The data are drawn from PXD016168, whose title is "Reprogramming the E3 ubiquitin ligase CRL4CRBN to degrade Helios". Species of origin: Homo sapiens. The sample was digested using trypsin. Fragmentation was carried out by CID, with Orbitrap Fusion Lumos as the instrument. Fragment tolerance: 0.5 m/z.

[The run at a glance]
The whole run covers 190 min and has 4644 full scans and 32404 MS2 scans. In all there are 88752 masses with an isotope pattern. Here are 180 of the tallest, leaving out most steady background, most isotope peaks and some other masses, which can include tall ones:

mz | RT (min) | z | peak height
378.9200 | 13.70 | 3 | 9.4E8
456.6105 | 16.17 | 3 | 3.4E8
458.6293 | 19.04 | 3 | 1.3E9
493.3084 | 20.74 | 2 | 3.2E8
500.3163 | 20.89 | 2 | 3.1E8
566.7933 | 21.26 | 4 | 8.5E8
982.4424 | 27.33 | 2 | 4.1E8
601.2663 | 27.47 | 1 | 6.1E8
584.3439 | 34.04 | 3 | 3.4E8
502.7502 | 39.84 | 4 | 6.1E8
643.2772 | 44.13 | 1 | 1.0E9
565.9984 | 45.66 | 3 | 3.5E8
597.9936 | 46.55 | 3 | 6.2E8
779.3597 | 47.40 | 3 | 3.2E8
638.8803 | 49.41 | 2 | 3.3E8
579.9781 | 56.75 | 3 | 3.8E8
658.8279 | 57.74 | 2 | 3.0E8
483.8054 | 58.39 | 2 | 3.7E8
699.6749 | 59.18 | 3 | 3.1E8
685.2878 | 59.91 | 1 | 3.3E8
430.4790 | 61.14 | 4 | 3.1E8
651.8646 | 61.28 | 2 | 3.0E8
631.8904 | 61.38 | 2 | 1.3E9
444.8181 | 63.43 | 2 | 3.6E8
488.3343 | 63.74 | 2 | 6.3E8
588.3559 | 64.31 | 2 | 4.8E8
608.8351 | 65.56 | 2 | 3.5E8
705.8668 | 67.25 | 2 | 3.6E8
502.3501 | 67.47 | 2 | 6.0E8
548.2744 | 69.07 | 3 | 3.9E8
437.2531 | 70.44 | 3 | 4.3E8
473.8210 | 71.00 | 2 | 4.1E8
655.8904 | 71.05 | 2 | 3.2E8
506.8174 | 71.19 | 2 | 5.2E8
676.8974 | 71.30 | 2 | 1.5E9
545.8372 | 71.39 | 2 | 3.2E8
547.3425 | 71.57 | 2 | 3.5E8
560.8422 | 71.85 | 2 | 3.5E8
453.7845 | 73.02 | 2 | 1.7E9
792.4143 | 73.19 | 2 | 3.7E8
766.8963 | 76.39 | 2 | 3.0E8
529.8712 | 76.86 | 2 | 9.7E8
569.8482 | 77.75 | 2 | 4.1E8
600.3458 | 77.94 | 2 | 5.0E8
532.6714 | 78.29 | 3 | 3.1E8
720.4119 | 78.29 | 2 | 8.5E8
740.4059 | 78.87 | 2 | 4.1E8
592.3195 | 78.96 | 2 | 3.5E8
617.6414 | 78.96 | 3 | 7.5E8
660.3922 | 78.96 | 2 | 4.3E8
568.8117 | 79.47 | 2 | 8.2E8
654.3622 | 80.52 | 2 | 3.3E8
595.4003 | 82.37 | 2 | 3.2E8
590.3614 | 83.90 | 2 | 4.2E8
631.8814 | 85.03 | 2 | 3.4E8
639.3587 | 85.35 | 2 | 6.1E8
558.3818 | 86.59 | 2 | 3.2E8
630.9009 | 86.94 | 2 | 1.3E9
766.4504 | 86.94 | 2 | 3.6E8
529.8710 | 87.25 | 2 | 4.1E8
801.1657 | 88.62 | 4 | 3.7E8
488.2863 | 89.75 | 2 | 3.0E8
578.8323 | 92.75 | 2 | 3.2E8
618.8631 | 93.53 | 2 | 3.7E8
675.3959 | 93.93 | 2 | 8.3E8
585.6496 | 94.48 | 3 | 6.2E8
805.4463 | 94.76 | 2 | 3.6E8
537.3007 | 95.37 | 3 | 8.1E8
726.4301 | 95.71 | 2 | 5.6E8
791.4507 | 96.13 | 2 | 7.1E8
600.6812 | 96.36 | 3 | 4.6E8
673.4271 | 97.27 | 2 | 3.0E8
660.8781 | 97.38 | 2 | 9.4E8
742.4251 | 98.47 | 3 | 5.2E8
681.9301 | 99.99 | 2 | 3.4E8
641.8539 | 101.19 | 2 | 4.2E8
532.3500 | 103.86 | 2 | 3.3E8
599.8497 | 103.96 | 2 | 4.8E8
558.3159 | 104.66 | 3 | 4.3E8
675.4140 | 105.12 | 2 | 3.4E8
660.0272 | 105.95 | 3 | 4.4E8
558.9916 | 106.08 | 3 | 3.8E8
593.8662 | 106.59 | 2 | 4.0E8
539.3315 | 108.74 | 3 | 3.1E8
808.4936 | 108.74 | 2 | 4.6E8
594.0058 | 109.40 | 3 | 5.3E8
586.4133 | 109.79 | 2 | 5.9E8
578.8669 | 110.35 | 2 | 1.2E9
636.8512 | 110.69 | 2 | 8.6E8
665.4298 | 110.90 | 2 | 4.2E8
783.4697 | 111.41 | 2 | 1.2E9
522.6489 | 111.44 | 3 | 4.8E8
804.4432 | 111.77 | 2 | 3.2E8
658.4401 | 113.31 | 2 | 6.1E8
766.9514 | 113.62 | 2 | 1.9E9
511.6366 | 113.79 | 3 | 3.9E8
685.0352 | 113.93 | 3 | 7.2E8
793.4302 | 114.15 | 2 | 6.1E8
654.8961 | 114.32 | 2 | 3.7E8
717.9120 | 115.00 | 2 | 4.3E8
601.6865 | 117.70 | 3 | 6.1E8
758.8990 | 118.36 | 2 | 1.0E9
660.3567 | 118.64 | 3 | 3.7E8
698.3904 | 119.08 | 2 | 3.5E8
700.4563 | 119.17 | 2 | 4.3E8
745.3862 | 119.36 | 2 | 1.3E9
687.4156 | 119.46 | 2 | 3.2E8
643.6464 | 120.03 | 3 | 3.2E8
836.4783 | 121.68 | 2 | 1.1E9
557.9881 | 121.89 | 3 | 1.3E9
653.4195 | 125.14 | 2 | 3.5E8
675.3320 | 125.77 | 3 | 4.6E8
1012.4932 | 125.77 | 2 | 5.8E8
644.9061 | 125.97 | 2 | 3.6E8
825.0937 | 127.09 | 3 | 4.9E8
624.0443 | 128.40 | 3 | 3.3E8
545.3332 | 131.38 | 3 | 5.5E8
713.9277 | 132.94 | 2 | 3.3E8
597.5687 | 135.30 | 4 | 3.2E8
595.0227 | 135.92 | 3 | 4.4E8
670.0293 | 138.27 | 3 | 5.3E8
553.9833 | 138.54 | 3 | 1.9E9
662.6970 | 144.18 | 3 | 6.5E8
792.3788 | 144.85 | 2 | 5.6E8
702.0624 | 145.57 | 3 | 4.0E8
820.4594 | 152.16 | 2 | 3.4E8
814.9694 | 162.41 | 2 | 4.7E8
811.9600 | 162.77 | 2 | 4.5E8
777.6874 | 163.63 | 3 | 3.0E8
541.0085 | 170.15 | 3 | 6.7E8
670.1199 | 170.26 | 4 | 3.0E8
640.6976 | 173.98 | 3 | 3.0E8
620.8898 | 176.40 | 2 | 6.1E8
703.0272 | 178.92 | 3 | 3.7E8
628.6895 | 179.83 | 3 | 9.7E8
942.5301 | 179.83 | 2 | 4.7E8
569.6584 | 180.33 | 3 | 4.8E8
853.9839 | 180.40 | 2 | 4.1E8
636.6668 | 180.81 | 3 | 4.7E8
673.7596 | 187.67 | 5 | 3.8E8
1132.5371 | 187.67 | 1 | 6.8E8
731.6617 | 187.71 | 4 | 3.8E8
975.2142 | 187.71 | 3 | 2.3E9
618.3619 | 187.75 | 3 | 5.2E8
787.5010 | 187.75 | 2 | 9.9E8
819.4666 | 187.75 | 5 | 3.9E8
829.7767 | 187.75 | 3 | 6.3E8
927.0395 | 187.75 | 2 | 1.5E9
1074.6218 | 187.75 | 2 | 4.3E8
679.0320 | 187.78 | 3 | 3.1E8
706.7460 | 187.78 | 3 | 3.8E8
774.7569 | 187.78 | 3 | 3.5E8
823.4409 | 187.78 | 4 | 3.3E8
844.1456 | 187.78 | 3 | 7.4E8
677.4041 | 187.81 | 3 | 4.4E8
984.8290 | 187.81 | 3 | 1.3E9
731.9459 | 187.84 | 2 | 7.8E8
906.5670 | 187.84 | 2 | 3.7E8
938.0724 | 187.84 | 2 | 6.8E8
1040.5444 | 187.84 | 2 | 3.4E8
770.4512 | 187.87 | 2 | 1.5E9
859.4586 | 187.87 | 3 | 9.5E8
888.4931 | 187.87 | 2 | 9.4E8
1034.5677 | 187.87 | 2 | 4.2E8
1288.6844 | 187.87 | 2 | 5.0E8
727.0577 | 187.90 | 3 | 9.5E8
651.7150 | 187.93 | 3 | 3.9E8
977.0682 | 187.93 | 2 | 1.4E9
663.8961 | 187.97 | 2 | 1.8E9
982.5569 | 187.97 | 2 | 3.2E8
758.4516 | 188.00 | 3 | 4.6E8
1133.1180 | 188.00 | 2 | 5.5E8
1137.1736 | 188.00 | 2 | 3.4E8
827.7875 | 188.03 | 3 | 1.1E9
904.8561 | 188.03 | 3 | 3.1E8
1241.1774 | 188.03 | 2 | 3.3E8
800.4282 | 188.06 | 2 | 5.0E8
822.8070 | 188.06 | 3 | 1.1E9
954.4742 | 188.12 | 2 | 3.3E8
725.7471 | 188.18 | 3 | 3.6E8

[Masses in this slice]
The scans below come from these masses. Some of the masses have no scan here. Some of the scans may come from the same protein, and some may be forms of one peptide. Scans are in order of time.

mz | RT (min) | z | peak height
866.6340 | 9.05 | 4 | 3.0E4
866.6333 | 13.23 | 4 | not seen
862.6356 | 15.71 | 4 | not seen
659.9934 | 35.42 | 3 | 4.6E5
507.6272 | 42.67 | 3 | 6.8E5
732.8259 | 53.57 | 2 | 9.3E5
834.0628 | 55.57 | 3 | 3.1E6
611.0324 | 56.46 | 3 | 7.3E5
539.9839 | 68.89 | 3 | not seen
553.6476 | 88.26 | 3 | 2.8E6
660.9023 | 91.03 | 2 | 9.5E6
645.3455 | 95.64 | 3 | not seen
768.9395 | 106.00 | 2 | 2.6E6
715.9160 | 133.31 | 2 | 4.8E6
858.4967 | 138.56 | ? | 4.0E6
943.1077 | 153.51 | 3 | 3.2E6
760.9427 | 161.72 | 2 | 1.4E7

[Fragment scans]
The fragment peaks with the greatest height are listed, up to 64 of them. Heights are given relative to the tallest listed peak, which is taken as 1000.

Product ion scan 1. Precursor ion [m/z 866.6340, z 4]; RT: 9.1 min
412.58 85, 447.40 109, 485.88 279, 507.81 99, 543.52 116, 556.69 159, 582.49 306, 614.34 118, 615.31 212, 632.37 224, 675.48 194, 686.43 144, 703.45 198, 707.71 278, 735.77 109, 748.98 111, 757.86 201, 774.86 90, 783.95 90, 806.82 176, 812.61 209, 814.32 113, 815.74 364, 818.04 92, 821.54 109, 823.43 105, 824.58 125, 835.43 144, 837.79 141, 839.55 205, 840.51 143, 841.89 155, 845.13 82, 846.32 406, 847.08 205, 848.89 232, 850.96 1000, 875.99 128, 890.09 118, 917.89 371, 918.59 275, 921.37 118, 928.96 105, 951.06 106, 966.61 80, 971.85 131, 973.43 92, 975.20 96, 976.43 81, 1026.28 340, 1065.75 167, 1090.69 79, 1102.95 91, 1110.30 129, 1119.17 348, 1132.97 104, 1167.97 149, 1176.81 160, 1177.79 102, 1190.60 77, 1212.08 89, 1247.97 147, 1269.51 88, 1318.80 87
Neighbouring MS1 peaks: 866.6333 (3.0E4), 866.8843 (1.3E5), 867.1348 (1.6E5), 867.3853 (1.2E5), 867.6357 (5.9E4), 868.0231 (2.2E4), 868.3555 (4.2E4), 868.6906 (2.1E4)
Identified fragments: 447.40 y2 +AK[+229.1629] | 632.37 y4 +NA | 703.45 y5 +A | 507.81 y8++ +SSH | 543.52 y9++ +A | 917.89 y16++ | 1026.28 y18++ +TN[+0.9840] | 1090.69 y19++ +E | 1119.17 y20++ +G | 1176.81 y21++ +D | 1212.08 y22++ +A | 1247.97 y23++ +A | 615.31 b4 | 823.43 b6 +AH | 485.88 b7++ +M[+15.9949] | 757.86 b13++ | 815.74 b14++ +N[+0.9840] | 614.34 b10++ or y4-H2O | 686.43 b5 or y5-NH3
Top candidate: [+229.1629]-QAGEAHM[+15.9949]AADGETN[+0.9840]GSC[+57.0215]ENSDASSHANAAK[+229.1629] 85%; or [+229.1629]-QAGEAHM[+15.9949]AADGETNGSC[+57.0215]EN[+0.9840]SDASSHANAAK[+229.1629] 10%
Localization is not certain.

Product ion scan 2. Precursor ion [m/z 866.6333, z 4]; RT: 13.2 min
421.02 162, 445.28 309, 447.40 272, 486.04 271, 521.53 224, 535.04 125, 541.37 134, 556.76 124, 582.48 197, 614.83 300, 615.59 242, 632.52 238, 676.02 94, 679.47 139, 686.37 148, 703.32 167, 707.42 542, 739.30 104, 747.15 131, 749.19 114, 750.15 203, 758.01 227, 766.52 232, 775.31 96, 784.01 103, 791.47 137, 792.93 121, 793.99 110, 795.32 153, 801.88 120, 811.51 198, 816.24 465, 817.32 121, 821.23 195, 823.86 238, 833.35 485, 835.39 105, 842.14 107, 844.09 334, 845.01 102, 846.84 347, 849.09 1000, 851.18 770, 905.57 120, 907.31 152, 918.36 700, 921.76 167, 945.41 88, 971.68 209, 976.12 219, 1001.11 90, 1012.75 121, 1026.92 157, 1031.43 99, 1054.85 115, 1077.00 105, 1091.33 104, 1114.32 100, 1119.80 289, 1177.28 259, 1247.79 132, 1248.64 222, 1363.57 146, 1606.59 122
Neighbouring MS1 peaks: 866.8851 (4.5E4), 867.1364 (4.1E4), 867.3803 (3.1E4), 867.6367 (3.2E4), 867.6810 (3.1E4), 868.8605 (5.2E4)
Identified fragments: 447.40 y2 +AK[+229.1629] | 632.52 y4 +NA | 703.32 y5 +A | 421.02 y6++ +H | 766.52 y13++ | 846.84 y14++ +C[+57.0215] | 918.36 y16++ +GS | 1247.79 y23++ | 1012.75 y28+++ | 686.37 b5 | 486.04 b7++ +HM[+15.9949] | 521.53 b8++ +A | 707.42 b12++ | 758.01 b13++ +T | 1031.43 b18++
Top candidate: [+229.1629]-QAGEAHM[+15.9949]AADGETNGSC[+57.0215]EN[+0.9840]SDASSHANAAK[+229.1629] 30%; or [+229.1629]-QAGEAHM[+15.9949]AADGETN[+0.9840]GSC[+57.0215]ENSDASSHANAAK[+229.1629] 30%
Localization is not certain.

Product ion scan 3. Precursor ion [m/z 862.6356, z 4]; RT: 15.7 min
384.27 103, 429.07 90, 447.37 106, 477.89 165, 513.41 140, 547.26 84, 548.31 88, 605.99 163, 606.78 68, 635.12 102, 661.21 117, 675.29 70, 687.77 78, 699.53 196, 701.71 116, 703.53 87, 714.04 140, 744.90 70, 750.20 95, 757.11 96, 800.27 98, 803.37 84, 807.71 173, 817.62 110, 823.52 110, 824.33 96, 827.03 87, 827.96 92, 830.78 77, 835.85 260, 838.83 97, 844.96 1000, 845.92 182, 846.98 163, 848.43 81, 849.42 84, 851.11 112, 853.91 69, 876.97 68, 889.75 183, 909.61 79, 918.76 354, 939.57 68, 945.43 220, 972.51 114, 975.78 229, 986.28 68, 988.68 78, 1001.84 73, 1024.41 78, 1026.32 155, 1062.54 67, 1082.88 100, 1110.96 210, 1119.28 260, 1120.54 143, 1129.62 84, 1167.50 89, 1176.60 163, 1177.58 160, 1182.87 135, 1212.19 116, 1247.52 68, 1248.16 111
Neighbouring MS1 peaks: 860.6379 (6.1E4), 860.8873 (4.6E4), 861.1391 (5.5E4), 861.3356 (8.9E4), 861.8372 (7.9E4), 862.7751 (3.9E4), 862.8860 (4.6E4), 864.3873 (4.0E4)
Against scan 1, this peptide measures about 15.99 Da lighter. Recurring here: scan 1's b6, y2, y5, y18++, y20++, y21++, y22++ and y23++. Moved by the same mass, divided by the ion's charge: that scan's b7++ to 477.89.
Identified fragments: 447.37 y2 +AK[+229.1629] | 703.53 y5 +ANA | 889.75 y15++ | 975.78 y17++ +N[+0.9840]G | 1026.32 y18++ +T | 1119.28 y20++ +GE | 1176.60 y21++ +D | 1212.19 y22++ +A | 1247.52 y23++ +A | 823.52 b6 | 477.89 b7++ +M | 513.41 b8++ +A | 699.53 b12++ | 835.85 b15++ +TN[+0.9840]G | 827.03 b15-H2O++
Top candidate: [+229.1629]-QAGEAHMAADGETN[+0.9840]GSC[+57.0215]ENSDASSHANAAK[+229.1629] 70%

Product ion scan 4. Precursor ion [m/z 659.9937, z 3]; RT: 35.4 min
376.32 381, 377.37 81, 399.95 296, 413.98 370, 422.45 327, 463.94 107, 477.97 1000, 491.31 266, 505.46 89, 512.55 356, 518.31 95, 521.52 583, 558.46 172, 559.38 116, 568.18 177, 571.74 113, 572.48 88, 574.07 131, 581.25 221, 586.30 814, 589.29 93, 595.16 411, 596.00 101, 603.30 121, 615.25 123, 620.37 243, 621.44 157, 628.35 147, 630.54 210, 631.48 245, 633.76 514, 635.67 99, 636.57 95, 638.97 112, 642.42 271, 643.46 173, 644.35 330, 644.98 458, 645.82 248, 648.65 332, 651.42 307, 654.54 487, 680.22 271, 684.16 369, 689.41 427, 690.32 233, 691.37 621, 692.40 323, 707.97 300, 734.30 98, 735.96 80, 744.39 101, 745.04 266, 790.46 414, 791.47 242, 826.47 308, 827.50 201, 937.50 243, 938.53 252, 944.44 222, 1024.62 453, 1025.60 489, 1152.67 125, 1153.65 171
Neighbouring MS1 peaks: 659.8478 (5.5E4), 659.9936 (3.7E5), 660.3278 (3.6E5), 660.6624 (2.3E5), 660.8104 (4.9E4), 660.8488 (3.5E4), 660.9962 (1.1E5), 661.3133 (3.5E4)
Identified fragments: 491.31 y4 | 620.37 y5 +E | 691.37 y6 +A | 790.46 y7 +V | 937.50 y8 +F | 1024.62 y9 +S | 1152.67 y10 +Q | 558.46 b3 +[+229.1629]-AEQ | 689.41 b4 +M | 826.47 b5 +H | 413.98 b5++ | 477.97 b6++ +Q | 521.52 b7++ +S | 595.16 b8++ +F | 644.35 b9++ +V | 680.22 b10++ +A | 744.39 b11++ +E | 603.30 y5-NH3 | 690.32 b4 isotope | 692.40 y6 isotope | 791.47 y7 isotope | 827.50 b5 isotope
Top candidate: [+229.1629]-AEQMHQSFVAETSQR 99%

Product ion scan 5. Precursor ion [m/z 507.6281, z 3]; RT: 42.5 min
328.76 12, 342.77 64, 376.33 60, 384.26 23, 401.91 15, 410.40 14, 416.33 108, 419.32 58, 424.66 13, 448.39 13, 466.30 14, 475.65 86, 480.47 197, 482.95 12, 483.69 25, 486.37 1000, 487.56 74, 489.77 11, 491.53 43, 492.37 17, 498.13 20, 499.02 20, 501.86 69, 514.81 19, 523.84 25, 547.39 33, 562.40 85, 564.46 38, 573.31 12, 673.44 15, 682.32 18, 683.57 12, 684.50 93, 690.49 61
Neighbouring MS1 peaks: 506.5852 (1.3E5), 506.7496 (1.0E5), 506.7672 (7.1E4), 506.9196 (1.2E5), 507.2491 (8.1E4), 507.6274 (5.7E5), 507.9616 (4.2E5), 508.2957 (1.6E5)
Identified fragments: 376.33 y1 +K[+229.1629] | 562.40 y3 +SV | 690.49 y4 +Q | 419.32 y5++ +M[+15.9949] | 547.39 b3 +[+229.1629]-AVF | 684.50 b4 +H | 342.77 b4++ | 416.33 b5++ +M[+15.9949] | 480.47 b6++ +Q | 523.84 b7++ +S
Top candidate: [+229.1629]-AVFHM[+15.9949]QSVK[+229.1629] 99%

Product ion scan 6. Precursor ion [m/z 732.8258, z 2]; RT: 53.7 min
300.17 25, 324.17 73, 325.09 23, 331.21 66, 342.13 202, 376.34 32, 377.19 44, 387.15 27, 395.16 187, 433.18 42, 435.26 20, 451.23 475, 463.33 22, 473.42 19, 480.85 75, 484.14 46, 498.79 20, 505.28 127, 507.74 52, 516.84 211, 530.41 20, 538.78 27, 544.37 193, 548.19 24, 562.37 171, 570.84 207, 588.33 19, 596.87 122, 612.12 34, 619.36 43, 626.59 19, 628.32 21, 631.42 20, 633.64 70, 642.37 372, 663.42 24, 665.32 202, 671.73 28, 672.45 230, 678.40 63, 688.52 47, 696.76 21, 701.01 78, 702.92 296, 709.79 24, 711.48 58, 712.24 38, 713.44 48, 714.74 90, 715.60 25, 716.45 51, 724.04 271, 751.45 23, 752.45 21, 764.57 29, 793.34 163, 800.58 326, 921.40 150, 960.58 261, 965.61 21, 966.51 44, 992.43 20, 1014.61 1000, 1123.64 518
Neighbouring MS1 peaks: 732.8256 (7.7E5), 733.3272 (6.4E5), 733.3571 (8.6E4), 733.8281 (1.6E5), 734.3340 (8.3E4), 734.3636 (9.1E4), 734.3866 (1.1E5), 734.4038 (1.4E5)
Identified fragments: 342.13 y2 +C[+57.0215]Y | 505.28 y3 +Y | 665.32 y4 +C[+57.0215] | 793.34 y5 +Q | 921.40 y6 +Q | 331.21 b1 +[+229.1629]-T | 544.37 b3 +NV | 672.45 b4 +Q | 800.58 b5 +Q | 960.58 b6 +C[+57.0215] | 1123.64 b7 +Y | 324.17 y2-H2O | 724.04 p-H2O++
Top candidate: [+229.1629]-TNVQQC[+57.0215]YC[+57.0215]Y 99%

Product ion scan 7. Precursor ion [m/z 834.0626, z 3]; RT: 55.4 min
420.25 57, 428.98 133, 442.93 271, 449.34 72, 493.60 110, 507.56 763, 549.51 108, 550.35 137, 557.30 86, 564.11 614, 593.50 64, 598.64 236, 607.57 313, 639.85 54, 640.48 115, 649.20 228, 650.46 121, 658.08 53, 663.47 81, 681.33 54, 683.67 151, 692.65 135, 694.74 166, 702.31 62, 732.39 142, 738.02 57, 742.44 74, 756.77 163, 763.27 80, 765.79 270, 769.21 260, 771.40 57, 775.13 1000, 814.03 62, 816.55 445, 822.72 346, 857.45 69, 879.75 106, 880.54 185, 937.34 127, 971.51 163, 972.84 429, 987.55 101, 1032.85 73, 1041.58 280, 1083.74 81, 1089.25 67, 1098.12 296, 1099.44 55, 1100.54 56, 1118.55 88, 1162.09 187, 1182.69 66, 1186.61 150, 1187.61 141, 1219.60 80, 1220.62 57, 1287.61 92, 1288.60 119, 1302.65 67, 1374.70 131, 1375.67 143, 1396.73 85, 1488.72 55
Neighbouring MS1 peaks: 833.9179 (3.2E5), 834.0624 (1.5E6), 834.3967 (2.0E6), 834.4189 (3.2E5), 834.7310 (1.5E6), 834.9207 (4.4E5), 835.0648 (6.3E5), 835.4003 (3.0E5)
Identified fragments: 420.25 y3 +LQC[+57.0215] | 557.30 y4 +H | 742.44 y6 +NA | 857.45 y7 +D | 971.51 y8 +N | 1099.44 y9 +Q | 550.35 y9++ | 1186.61 y10 +S | 1287.61 y11 +T | 1374.70 y12 +S | 593.50 b3 +[+229.1629]-YIS | 650.46 b4 +G | 442.93 b6++ +PH | 507.56 b7++ +E | 564.11 b8++ +L | 607.57 b9++ +S | 658.08 b10++ +T | 765.79 b12++ +SQ | 822.72 b13++ +N | 879.75 b14++ +D | 937.34 b15++ +N | 972.84 b16++ +A | 732.39 b18+++ +HL | 775.13 b19+++ +Q | 692.65 b11-H2O++ | 1187.61 y10 isotope
Top candidate: [+229.1629]-YISGPHELSTSQNDNAHLQC[+57.0215] 99%

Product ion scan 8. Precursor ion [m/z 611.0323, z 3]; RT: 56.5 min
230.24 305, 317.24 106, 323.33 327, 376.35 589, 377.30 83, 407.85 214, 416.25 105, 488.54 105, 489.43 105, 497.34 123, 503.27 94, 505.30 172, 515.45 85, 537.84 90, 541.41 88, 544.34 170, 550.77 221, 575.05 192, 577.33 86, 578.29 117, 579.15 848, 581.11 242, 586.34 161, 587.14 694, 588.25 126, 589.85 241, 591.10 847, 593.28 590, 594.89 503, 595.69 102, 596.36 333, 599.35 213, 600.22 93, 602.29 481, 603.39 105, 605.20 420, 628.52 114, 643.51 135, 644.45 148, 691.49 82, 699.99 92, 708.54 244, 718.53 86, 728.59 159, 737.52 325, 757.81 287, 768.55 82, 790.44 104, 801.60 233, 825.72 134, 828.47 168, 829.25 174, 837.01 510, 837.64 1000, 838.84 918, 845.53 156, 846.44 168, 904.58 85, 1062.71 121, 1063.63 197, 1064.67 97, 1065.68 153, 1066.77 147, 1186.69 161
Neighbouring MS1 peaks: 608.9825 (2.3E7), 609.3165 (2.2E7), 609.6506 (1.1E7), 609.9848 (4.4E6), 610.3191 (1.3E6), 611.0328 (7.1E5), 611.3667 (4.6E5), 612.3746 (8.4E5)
Identified fragments: 376.35 y1 +K[+229.1629] | 323.33 y3++ +LR | 537.84 y8++ | 594.89 y9++ +N | 644.45 y10++ +V | 708.54 y11++ +Q | 317.24 b1 +[+229.1629]-S | 416.25 b2 +V | 544.34 b3 +Q | 643.51 b4 +V | 407.85 b6++ +NG | 1186.69 b10 | 728.59 b12++ +LR | 515.45 y2-NH3 | 628.52 y3-NH3 | 605.20 p-H2O+++ | 377.30 y1 isotope
Top candidate: [+229.1629]-SVQVNGAATELRK[+229.1629] 98%

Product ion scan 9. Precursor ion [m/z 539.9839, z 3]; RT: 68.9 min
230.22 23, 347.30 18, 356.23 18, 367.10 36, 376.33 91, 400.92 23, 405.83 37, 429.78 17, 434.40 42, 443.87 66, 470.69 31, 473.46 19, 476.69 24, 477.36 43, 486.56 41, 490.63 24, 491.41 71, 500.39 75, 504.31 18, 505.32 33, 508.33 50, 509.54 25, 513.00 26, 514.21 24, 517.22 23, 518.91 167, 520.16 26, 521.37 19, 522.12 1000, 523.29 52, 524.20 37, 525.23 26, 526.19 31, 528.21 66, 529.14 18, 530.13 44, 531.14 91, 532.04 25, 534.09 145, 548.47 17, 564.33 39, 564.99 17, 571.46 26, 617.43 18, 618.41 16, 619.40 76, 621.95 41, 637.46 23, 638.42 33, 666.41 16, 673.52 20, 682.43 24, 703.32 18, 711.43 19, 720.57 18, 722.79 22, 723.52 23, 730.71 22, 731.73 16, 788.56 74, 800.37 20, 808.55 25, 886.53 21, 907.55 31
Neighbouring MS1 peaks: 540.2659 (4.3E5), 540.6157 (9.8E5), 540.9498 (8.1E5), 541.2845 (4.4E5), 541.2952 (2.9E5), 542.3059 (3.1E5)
Identified fragments: 376.33 y1 +K[+229.1629] | 619.40 y3 +QD | 723.52 b5 | 886.53 b6 +Y | 443.87 b6++ | 500.39 b7++ +I | 621.95 b9++ +QD | 534.09 p-H2O+++
Top candidate: [+229.1629]-HGVSLYIQDK[+229.1629] 99%

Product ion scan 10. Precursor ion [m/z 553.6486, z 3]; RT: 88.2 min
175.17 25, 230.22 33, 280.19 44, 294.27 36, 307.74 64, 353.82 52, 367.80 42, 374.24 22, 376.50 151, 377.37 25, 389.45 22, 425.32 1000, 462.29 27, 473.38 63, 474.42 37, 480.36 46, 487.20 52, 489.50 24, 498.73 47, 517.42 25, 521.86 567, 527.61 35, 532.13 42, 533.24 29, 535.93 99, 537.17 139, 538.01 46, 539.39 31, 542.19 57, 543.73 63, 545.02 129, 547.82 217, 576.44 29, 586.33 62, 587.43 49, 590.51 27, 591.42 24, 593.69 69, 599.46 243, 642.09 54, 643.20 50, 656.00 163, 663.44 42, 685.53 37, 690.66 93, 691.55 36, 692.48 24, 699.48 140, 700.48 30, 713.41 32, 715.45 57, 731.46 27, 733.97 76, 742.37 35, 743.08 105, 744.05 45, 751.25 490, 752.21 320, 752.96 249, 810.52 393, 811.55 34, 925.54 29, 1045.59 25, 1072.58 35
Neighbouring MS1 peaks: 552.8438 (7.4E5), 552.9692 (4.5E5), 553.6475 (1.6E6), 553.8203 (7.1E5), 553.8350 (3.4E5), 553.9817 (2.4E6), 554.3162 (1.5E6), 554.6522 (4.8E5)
Identified fragments: 462.29 y4 | 576.44 y5 +N | 663.44 y6 +S | 810.52 y7 +F | 925.54 y8 +D | 1072.58 y9 +F | 537.17 y9++ | 425.32 b3++ +[+229.1629]-K[+229.1629]FD | 599.46 b6++ +FSN | 656.00 b7++ +L | 699.48 b8++ +S | 743.08 b9++ +S | 690.66 b8-H2O++ | 547.82 p-H2O+++ | 811.55 y7 isotope
Top candidate: [+229.1629]-K[+229.1629]FDFSNLSSR 99%

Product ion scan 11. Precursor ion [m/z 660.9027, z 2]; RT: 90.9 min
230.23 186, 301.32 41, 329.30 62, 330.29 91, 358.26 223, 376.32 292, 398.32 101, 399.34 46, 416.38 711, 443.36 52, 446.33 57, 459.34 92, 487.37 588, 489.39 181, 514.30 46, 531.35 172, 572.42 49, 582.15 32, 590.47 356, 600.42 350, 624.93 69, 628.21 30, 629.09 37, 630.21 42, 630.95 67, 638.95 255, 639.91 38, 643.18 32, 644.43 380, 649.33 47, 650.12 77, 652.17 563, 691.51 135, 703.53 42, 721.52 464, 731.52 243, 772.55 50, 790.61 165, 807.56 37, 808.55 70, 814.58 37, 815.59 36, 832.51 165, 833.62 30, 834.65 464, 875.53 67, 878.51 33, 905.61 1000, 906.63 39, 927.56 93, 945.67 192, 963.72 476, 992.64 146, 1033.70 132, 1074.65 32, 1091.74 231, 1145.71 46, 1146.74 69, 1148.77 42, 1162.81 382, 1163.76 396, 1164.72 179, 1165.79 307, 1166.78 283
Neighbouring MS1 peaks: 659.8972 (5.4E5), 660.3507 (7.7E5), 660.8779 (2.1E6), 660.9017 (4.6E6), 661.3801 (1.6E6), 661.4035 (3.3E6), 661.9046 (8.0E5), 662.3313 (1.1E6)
Identified fragments: 376.32 y1 +K[+229.1629] | 489.39 y2 +L | 590.47 y3 +T | 721.52 y4 +M | 834.65 y5 +I | 963.72 y6 +E | 358.26 b1 +[+229.1629]-Q | 487.37 b2 +E | 600.42 b3 +I | 731.52 b4 +M | 832.51 b5 +T | 814.58 b5-H2O | 927.56 b6-H2O | 330.29 a1 | 459.34 a2 | 945.67 b6 or y6-H2O | 652.17 p-H2O++ | 833.62 b5 isotope
Top candidate: [+229.1629]-QEIMTLK[+229.1629] 99%

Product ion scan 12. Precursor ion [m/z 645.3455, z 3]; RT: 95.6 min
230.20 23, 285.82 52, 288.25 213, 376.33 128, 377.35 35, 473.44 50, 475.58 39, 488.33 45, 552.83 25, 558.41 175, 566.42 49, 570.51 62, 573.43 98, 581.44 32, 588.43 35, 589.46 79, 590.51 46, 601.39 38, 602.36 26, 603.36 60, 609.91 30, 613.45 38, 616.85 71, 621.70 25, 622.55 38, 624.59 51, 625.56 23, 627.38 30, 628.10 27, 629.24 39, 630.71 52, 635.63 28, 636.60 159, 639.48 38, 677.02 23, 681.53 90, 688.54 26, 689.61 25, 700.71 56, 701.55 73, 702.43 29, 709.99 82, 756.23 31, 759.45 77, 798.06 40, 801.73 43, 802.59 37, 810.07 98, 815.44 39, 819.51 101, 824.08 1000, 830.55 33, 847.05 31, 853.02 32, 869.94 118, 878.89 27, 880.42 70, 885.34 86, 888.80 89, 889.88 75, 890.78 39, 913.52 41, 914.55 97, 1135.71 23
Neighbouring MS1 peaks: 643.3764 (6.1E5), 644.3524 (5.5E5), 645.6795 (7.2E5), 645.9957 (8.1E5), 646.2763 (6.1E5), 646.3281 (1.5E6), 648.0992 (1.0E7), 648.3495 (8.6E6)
Identified fragments: 288.25 y2 +IR | 603.36 y5 +SVE | 830.55 y7 +NL | 558.41 y9++ +RE | 681.53 y11++ +MD | 573.43 b3 +[+229.1629]-TLE | 819.51 b5 +MD | 552.83 b7++ +RE | 609.91 b8++ +N | 709.99 b10++ +LS | 759.45 b11++ +V | 824.08 b12++ +E
Top candidate: [+229.1629]-TLEMDRENLSVEIR 99%

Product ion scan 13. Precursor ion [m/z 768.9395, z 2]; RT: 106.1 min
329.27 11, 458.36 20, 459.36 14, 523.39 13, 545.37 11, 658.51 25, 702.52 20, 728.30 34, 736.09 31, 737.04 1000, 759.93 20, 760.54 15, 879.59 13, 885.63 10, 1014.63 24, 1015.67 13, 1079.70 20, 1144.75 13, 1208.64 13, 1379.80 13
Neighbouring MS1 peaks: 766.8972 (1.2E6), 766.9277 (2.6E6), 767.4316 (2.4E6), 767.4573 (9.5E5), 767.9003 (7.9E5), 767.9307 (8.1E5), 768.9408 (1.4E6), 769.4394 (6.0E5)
Identified fragments: 523.39 y2 +M[+15.9949]K[+229.1629] | 329.27 b1 +[+229.1629]-V | 458.36 b2 +E | 545.37 b3 +S | 658.51 b4 +L | 885.63 b6 +LN | 1014.63 b7 +E | 759.93 p-H2O++ | 1015.67 b7 isotope
Top candidate: [+229.1629]-VESLLNEM[+15.9949]K[+229.1629] 90%

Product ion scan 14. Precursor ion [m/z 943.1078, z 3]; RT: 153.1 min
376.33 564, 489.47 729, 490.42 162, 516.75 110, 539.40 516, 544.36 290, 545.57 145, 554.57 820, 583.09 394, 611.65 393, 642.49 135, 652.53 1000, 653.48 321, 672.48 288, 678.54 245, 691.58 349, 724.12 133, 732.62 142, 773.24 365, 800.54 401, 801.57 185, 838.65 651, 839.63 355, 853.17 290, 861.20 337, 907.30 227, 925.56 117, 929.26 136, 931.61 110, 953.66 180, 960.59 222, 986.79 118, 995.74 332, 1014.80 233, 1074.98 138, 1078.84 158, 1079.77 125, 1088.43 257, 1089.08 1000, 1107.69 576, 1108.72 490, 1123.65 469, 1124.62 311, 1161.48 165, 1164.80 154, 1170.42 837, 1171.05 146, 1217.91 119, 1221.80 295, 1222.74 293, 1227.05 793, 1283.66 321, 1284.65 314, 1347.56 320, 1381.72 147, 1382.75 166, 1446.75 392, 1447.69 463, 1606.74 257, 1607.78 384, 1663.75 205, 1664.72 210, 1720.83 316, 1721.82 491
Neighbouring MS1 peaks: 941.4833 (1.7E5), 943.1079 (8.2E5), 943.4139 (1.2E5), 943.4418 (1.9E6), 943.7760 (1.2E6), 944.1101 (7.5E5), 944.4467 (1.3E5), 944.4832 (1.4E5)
Relative to scan 6, this peptide measures about 1362.66 Da heavier. Recurring here: that scan's b3, b4, b5, b6 and b7.
Identified fragments: 376.33 y1 +K[+229.1629] | 489.47 y2 +L | 652.53 y3 +Y | 838.65 y4 +W | 953.66 y5 +D | 1107.69 y7 +PG | 554.57 y7++ | 1164.80 y8 +G | 583.09 y8++ | 1221.80 y9 +G | 611.65 y9++ | 1381.72 y10 +C[+57.0215] | 691.58 y10++ | 773.24 y11++ +Y | 853.17 y12++ +C[+57.0215] | 1014.80 y14++ +C[+57.0215]Y | 1078.84 y15++ +Q | 544.36 b3 +[+229.1629]-TNV | 672.48 b4 +Q | 800.54 b5 +Q | 960.59 b6 +C[+57.0215] | 1123.65 b7 +Y | 1283.66 b8 +C[+57.0215] | 642.49 b8++ | 1446.75 b9 +Y | 724.12 b9++ | 1606.74 b10 +C[+57.0215] | 1663.75 b11 +G | 1720.83 b12 +G | 861.20 b12++ | 995.74 b15++ +PGD | 1088.43 b16++ +W | 1170.42 b17++ +Y | 925.56 y13-H2O++ | 929.26 b14-H2O++ | 986.79 b15-H2O++ | 1217.91 b18-H2O++ | 490.42 y2 isotope | 653.48 y3 isotope | 801.57 b5 isotope | 839.63 y4 isotope | 1108.72 y7 isotope | 1124.62 b7 isotope | 1284.65 b8 isotope | 1664.72 b11 isotope
Top candidate: [+229.1629]-TNVQQC[+57.0215]YC[+57.0215]YC[+57.0215]GGPGDWYLK[+229.1629] 99%

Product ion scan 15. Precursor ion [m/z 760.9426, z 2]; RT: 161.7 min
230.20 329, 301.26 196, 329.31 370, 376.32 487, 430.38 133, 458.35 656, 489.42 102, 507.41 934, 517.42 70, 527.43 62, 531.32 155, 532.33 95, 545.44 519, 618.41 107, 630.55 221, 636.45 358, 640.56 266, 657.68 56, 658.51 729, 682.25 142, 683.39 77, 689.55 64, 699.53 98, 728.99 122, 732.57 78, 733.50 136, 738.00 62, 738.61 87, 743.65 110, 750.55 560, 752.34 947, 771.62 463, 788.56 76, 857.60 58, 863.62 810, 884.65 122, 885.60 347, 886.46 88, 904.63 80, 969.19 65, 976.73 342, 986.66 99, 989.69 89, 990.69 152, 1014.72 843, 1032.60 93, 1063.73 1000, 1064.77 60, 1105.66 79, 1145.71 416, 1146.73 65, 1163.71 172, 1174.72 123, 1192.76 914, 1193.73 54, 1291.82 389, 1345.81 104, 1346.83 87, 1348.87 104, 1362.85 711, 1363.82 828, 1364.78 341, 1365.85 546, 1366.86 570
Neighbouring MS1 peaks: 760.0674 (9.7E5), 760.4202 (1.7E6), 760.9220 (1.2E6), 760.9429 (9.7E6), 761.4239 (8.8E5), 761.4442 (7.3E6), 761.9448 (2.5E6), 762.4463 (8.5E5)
Against scan 13, this peptide measures about 15.99 Da lighter. The peaks in common include scan 13's b1, b2, b3, b4, b6 and b7. Shifted by that mass: that scan's y2 to 507.41.
Identified fragments: 376.32 y1 +K[+229.1629] | 507.41 y2 +M | 636.45 y3 +E | 750.55 y4 +N | 863.62 y5 +L | 976.73 y6 +L | 1063.73 y7 +S | 1192.76 y8 +E | 329.31 b1 +[+229.1629]-V | 458.35 b2 +E | 545.44 b3 +S | 658.51 b4 +L | 771.62 b5 +L | 885.60 b6 +N | 1014.72 b7 +E | 1145.71 b8 +M | 489.42 y2-H2O | 618.41 y3-H2O | 732.57 y4-H2O | 733.50 y4-NH3 | 1174.72 y8-H2O | 527.43 b3-H2O | 640.56 b4-H2O | 301.26 a1 | 430.38 a2 | 517.42 a3 | 630.55 a4 | 857.60 a6 | 986.66 a7 | 752.34 p-H2O++ | 886.46 b6 isotope | 1064.77 y7 isotope | 1146.73 b8 isotope | 1193.73 y8 isotope
Top candidate: [+229.1629]-VESLLNEMK[+229.1629] 99%

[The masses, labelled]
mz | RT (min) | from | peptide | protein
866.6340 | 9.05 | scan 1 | [+229.1629]-QAGEAHM[+15.9949]AADGETN[+0.9840]GSC[+57.0215]ENSDASSHANAAK[+229.1629] (site uncertain) | EHMT1
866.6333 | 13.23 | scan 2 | [+229.1629]-QAGEAHM[+15.9949]AADGETNGSC[+57.0215]EN[+0.9840]SDASSHANAAK[+229.1629] (only a guess) | EHMT1, if the peptide is right
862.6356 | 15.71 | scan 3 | [+229.1629]-QAGEAHMAADGETN[+0.9840]GSC[+57.0215]ENSDASSHANAAK[+229.1629] (uncertain) | EHMT1, if the peptide is right
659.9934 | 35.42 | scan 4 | [+229.1629]-AEQMHQSFVAETSQR | CENPF
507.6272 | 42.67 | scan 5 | [+229.1629]-AVFHM[+15.9949]QSVK[+229.1629] | UNK
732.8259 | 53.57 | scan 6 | [+229.1629]-TNVQQC[+57.0215]YC[+57.0215]Y | MTF2
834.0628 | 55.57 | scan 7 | [+229.1629]-YISGPHELSTSQNDNAHLQC[+57.0215] | CENPF
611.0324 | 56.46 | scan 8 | [+229.1629]-SVQVNGAATELRK[+229.1629] | LARP4B
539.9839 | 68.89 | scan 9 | [+229.1629]-HGVSLYIQDK[+229.1629] | IBTK
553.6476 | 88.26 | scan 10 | [+229.1629]-K[+229.1629]FDFSNLSSR | IBTK
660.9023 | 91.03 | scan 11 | [+229.1629]-QEIMTLK[+229.1629] | CENPF
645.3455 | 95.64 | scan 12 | [+229.1629]-TLEMDRENLSVEIR | CENPF
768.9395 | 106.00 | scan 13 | [+229.1629]-VESLLNEM[+15.9949]K[+229.1629] | CENPF
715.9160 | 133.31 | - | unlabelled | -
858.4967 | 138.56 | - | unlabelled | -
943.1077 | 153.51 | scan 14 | [+229.1629]-TNVQQC[+57.0215]YC[+57.0215]YC[+57.0215]GGPGDWYLK[+229.1629] | MTF2
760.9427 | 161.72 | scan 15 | [+229.1629]-VESLLNEMK[+229.1629] | CENPF

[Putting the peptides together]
- Scans 4, 7, 11, 12, 13 and 15: 5 peptides of Centromere protein F (CENPF, P49454). These scans cover residues 667-680, 870-884, 1130-1136, 1272-1291 and 1797-1805 of its 3114 residues.
- Scans 6 and 14: 2 peptides of Metal-response element-binding transcription factor 2 (MTF2, Q9Y483). These scans cover residues 197-215 of its 593 residues.
- Scans 9 and 10: 2 peptides of Inhibitor of Bruton tyrosine kinase (IBTK, Q9P2D0). These scans cover residues 108-117 and 726-735 of its 1353 residues.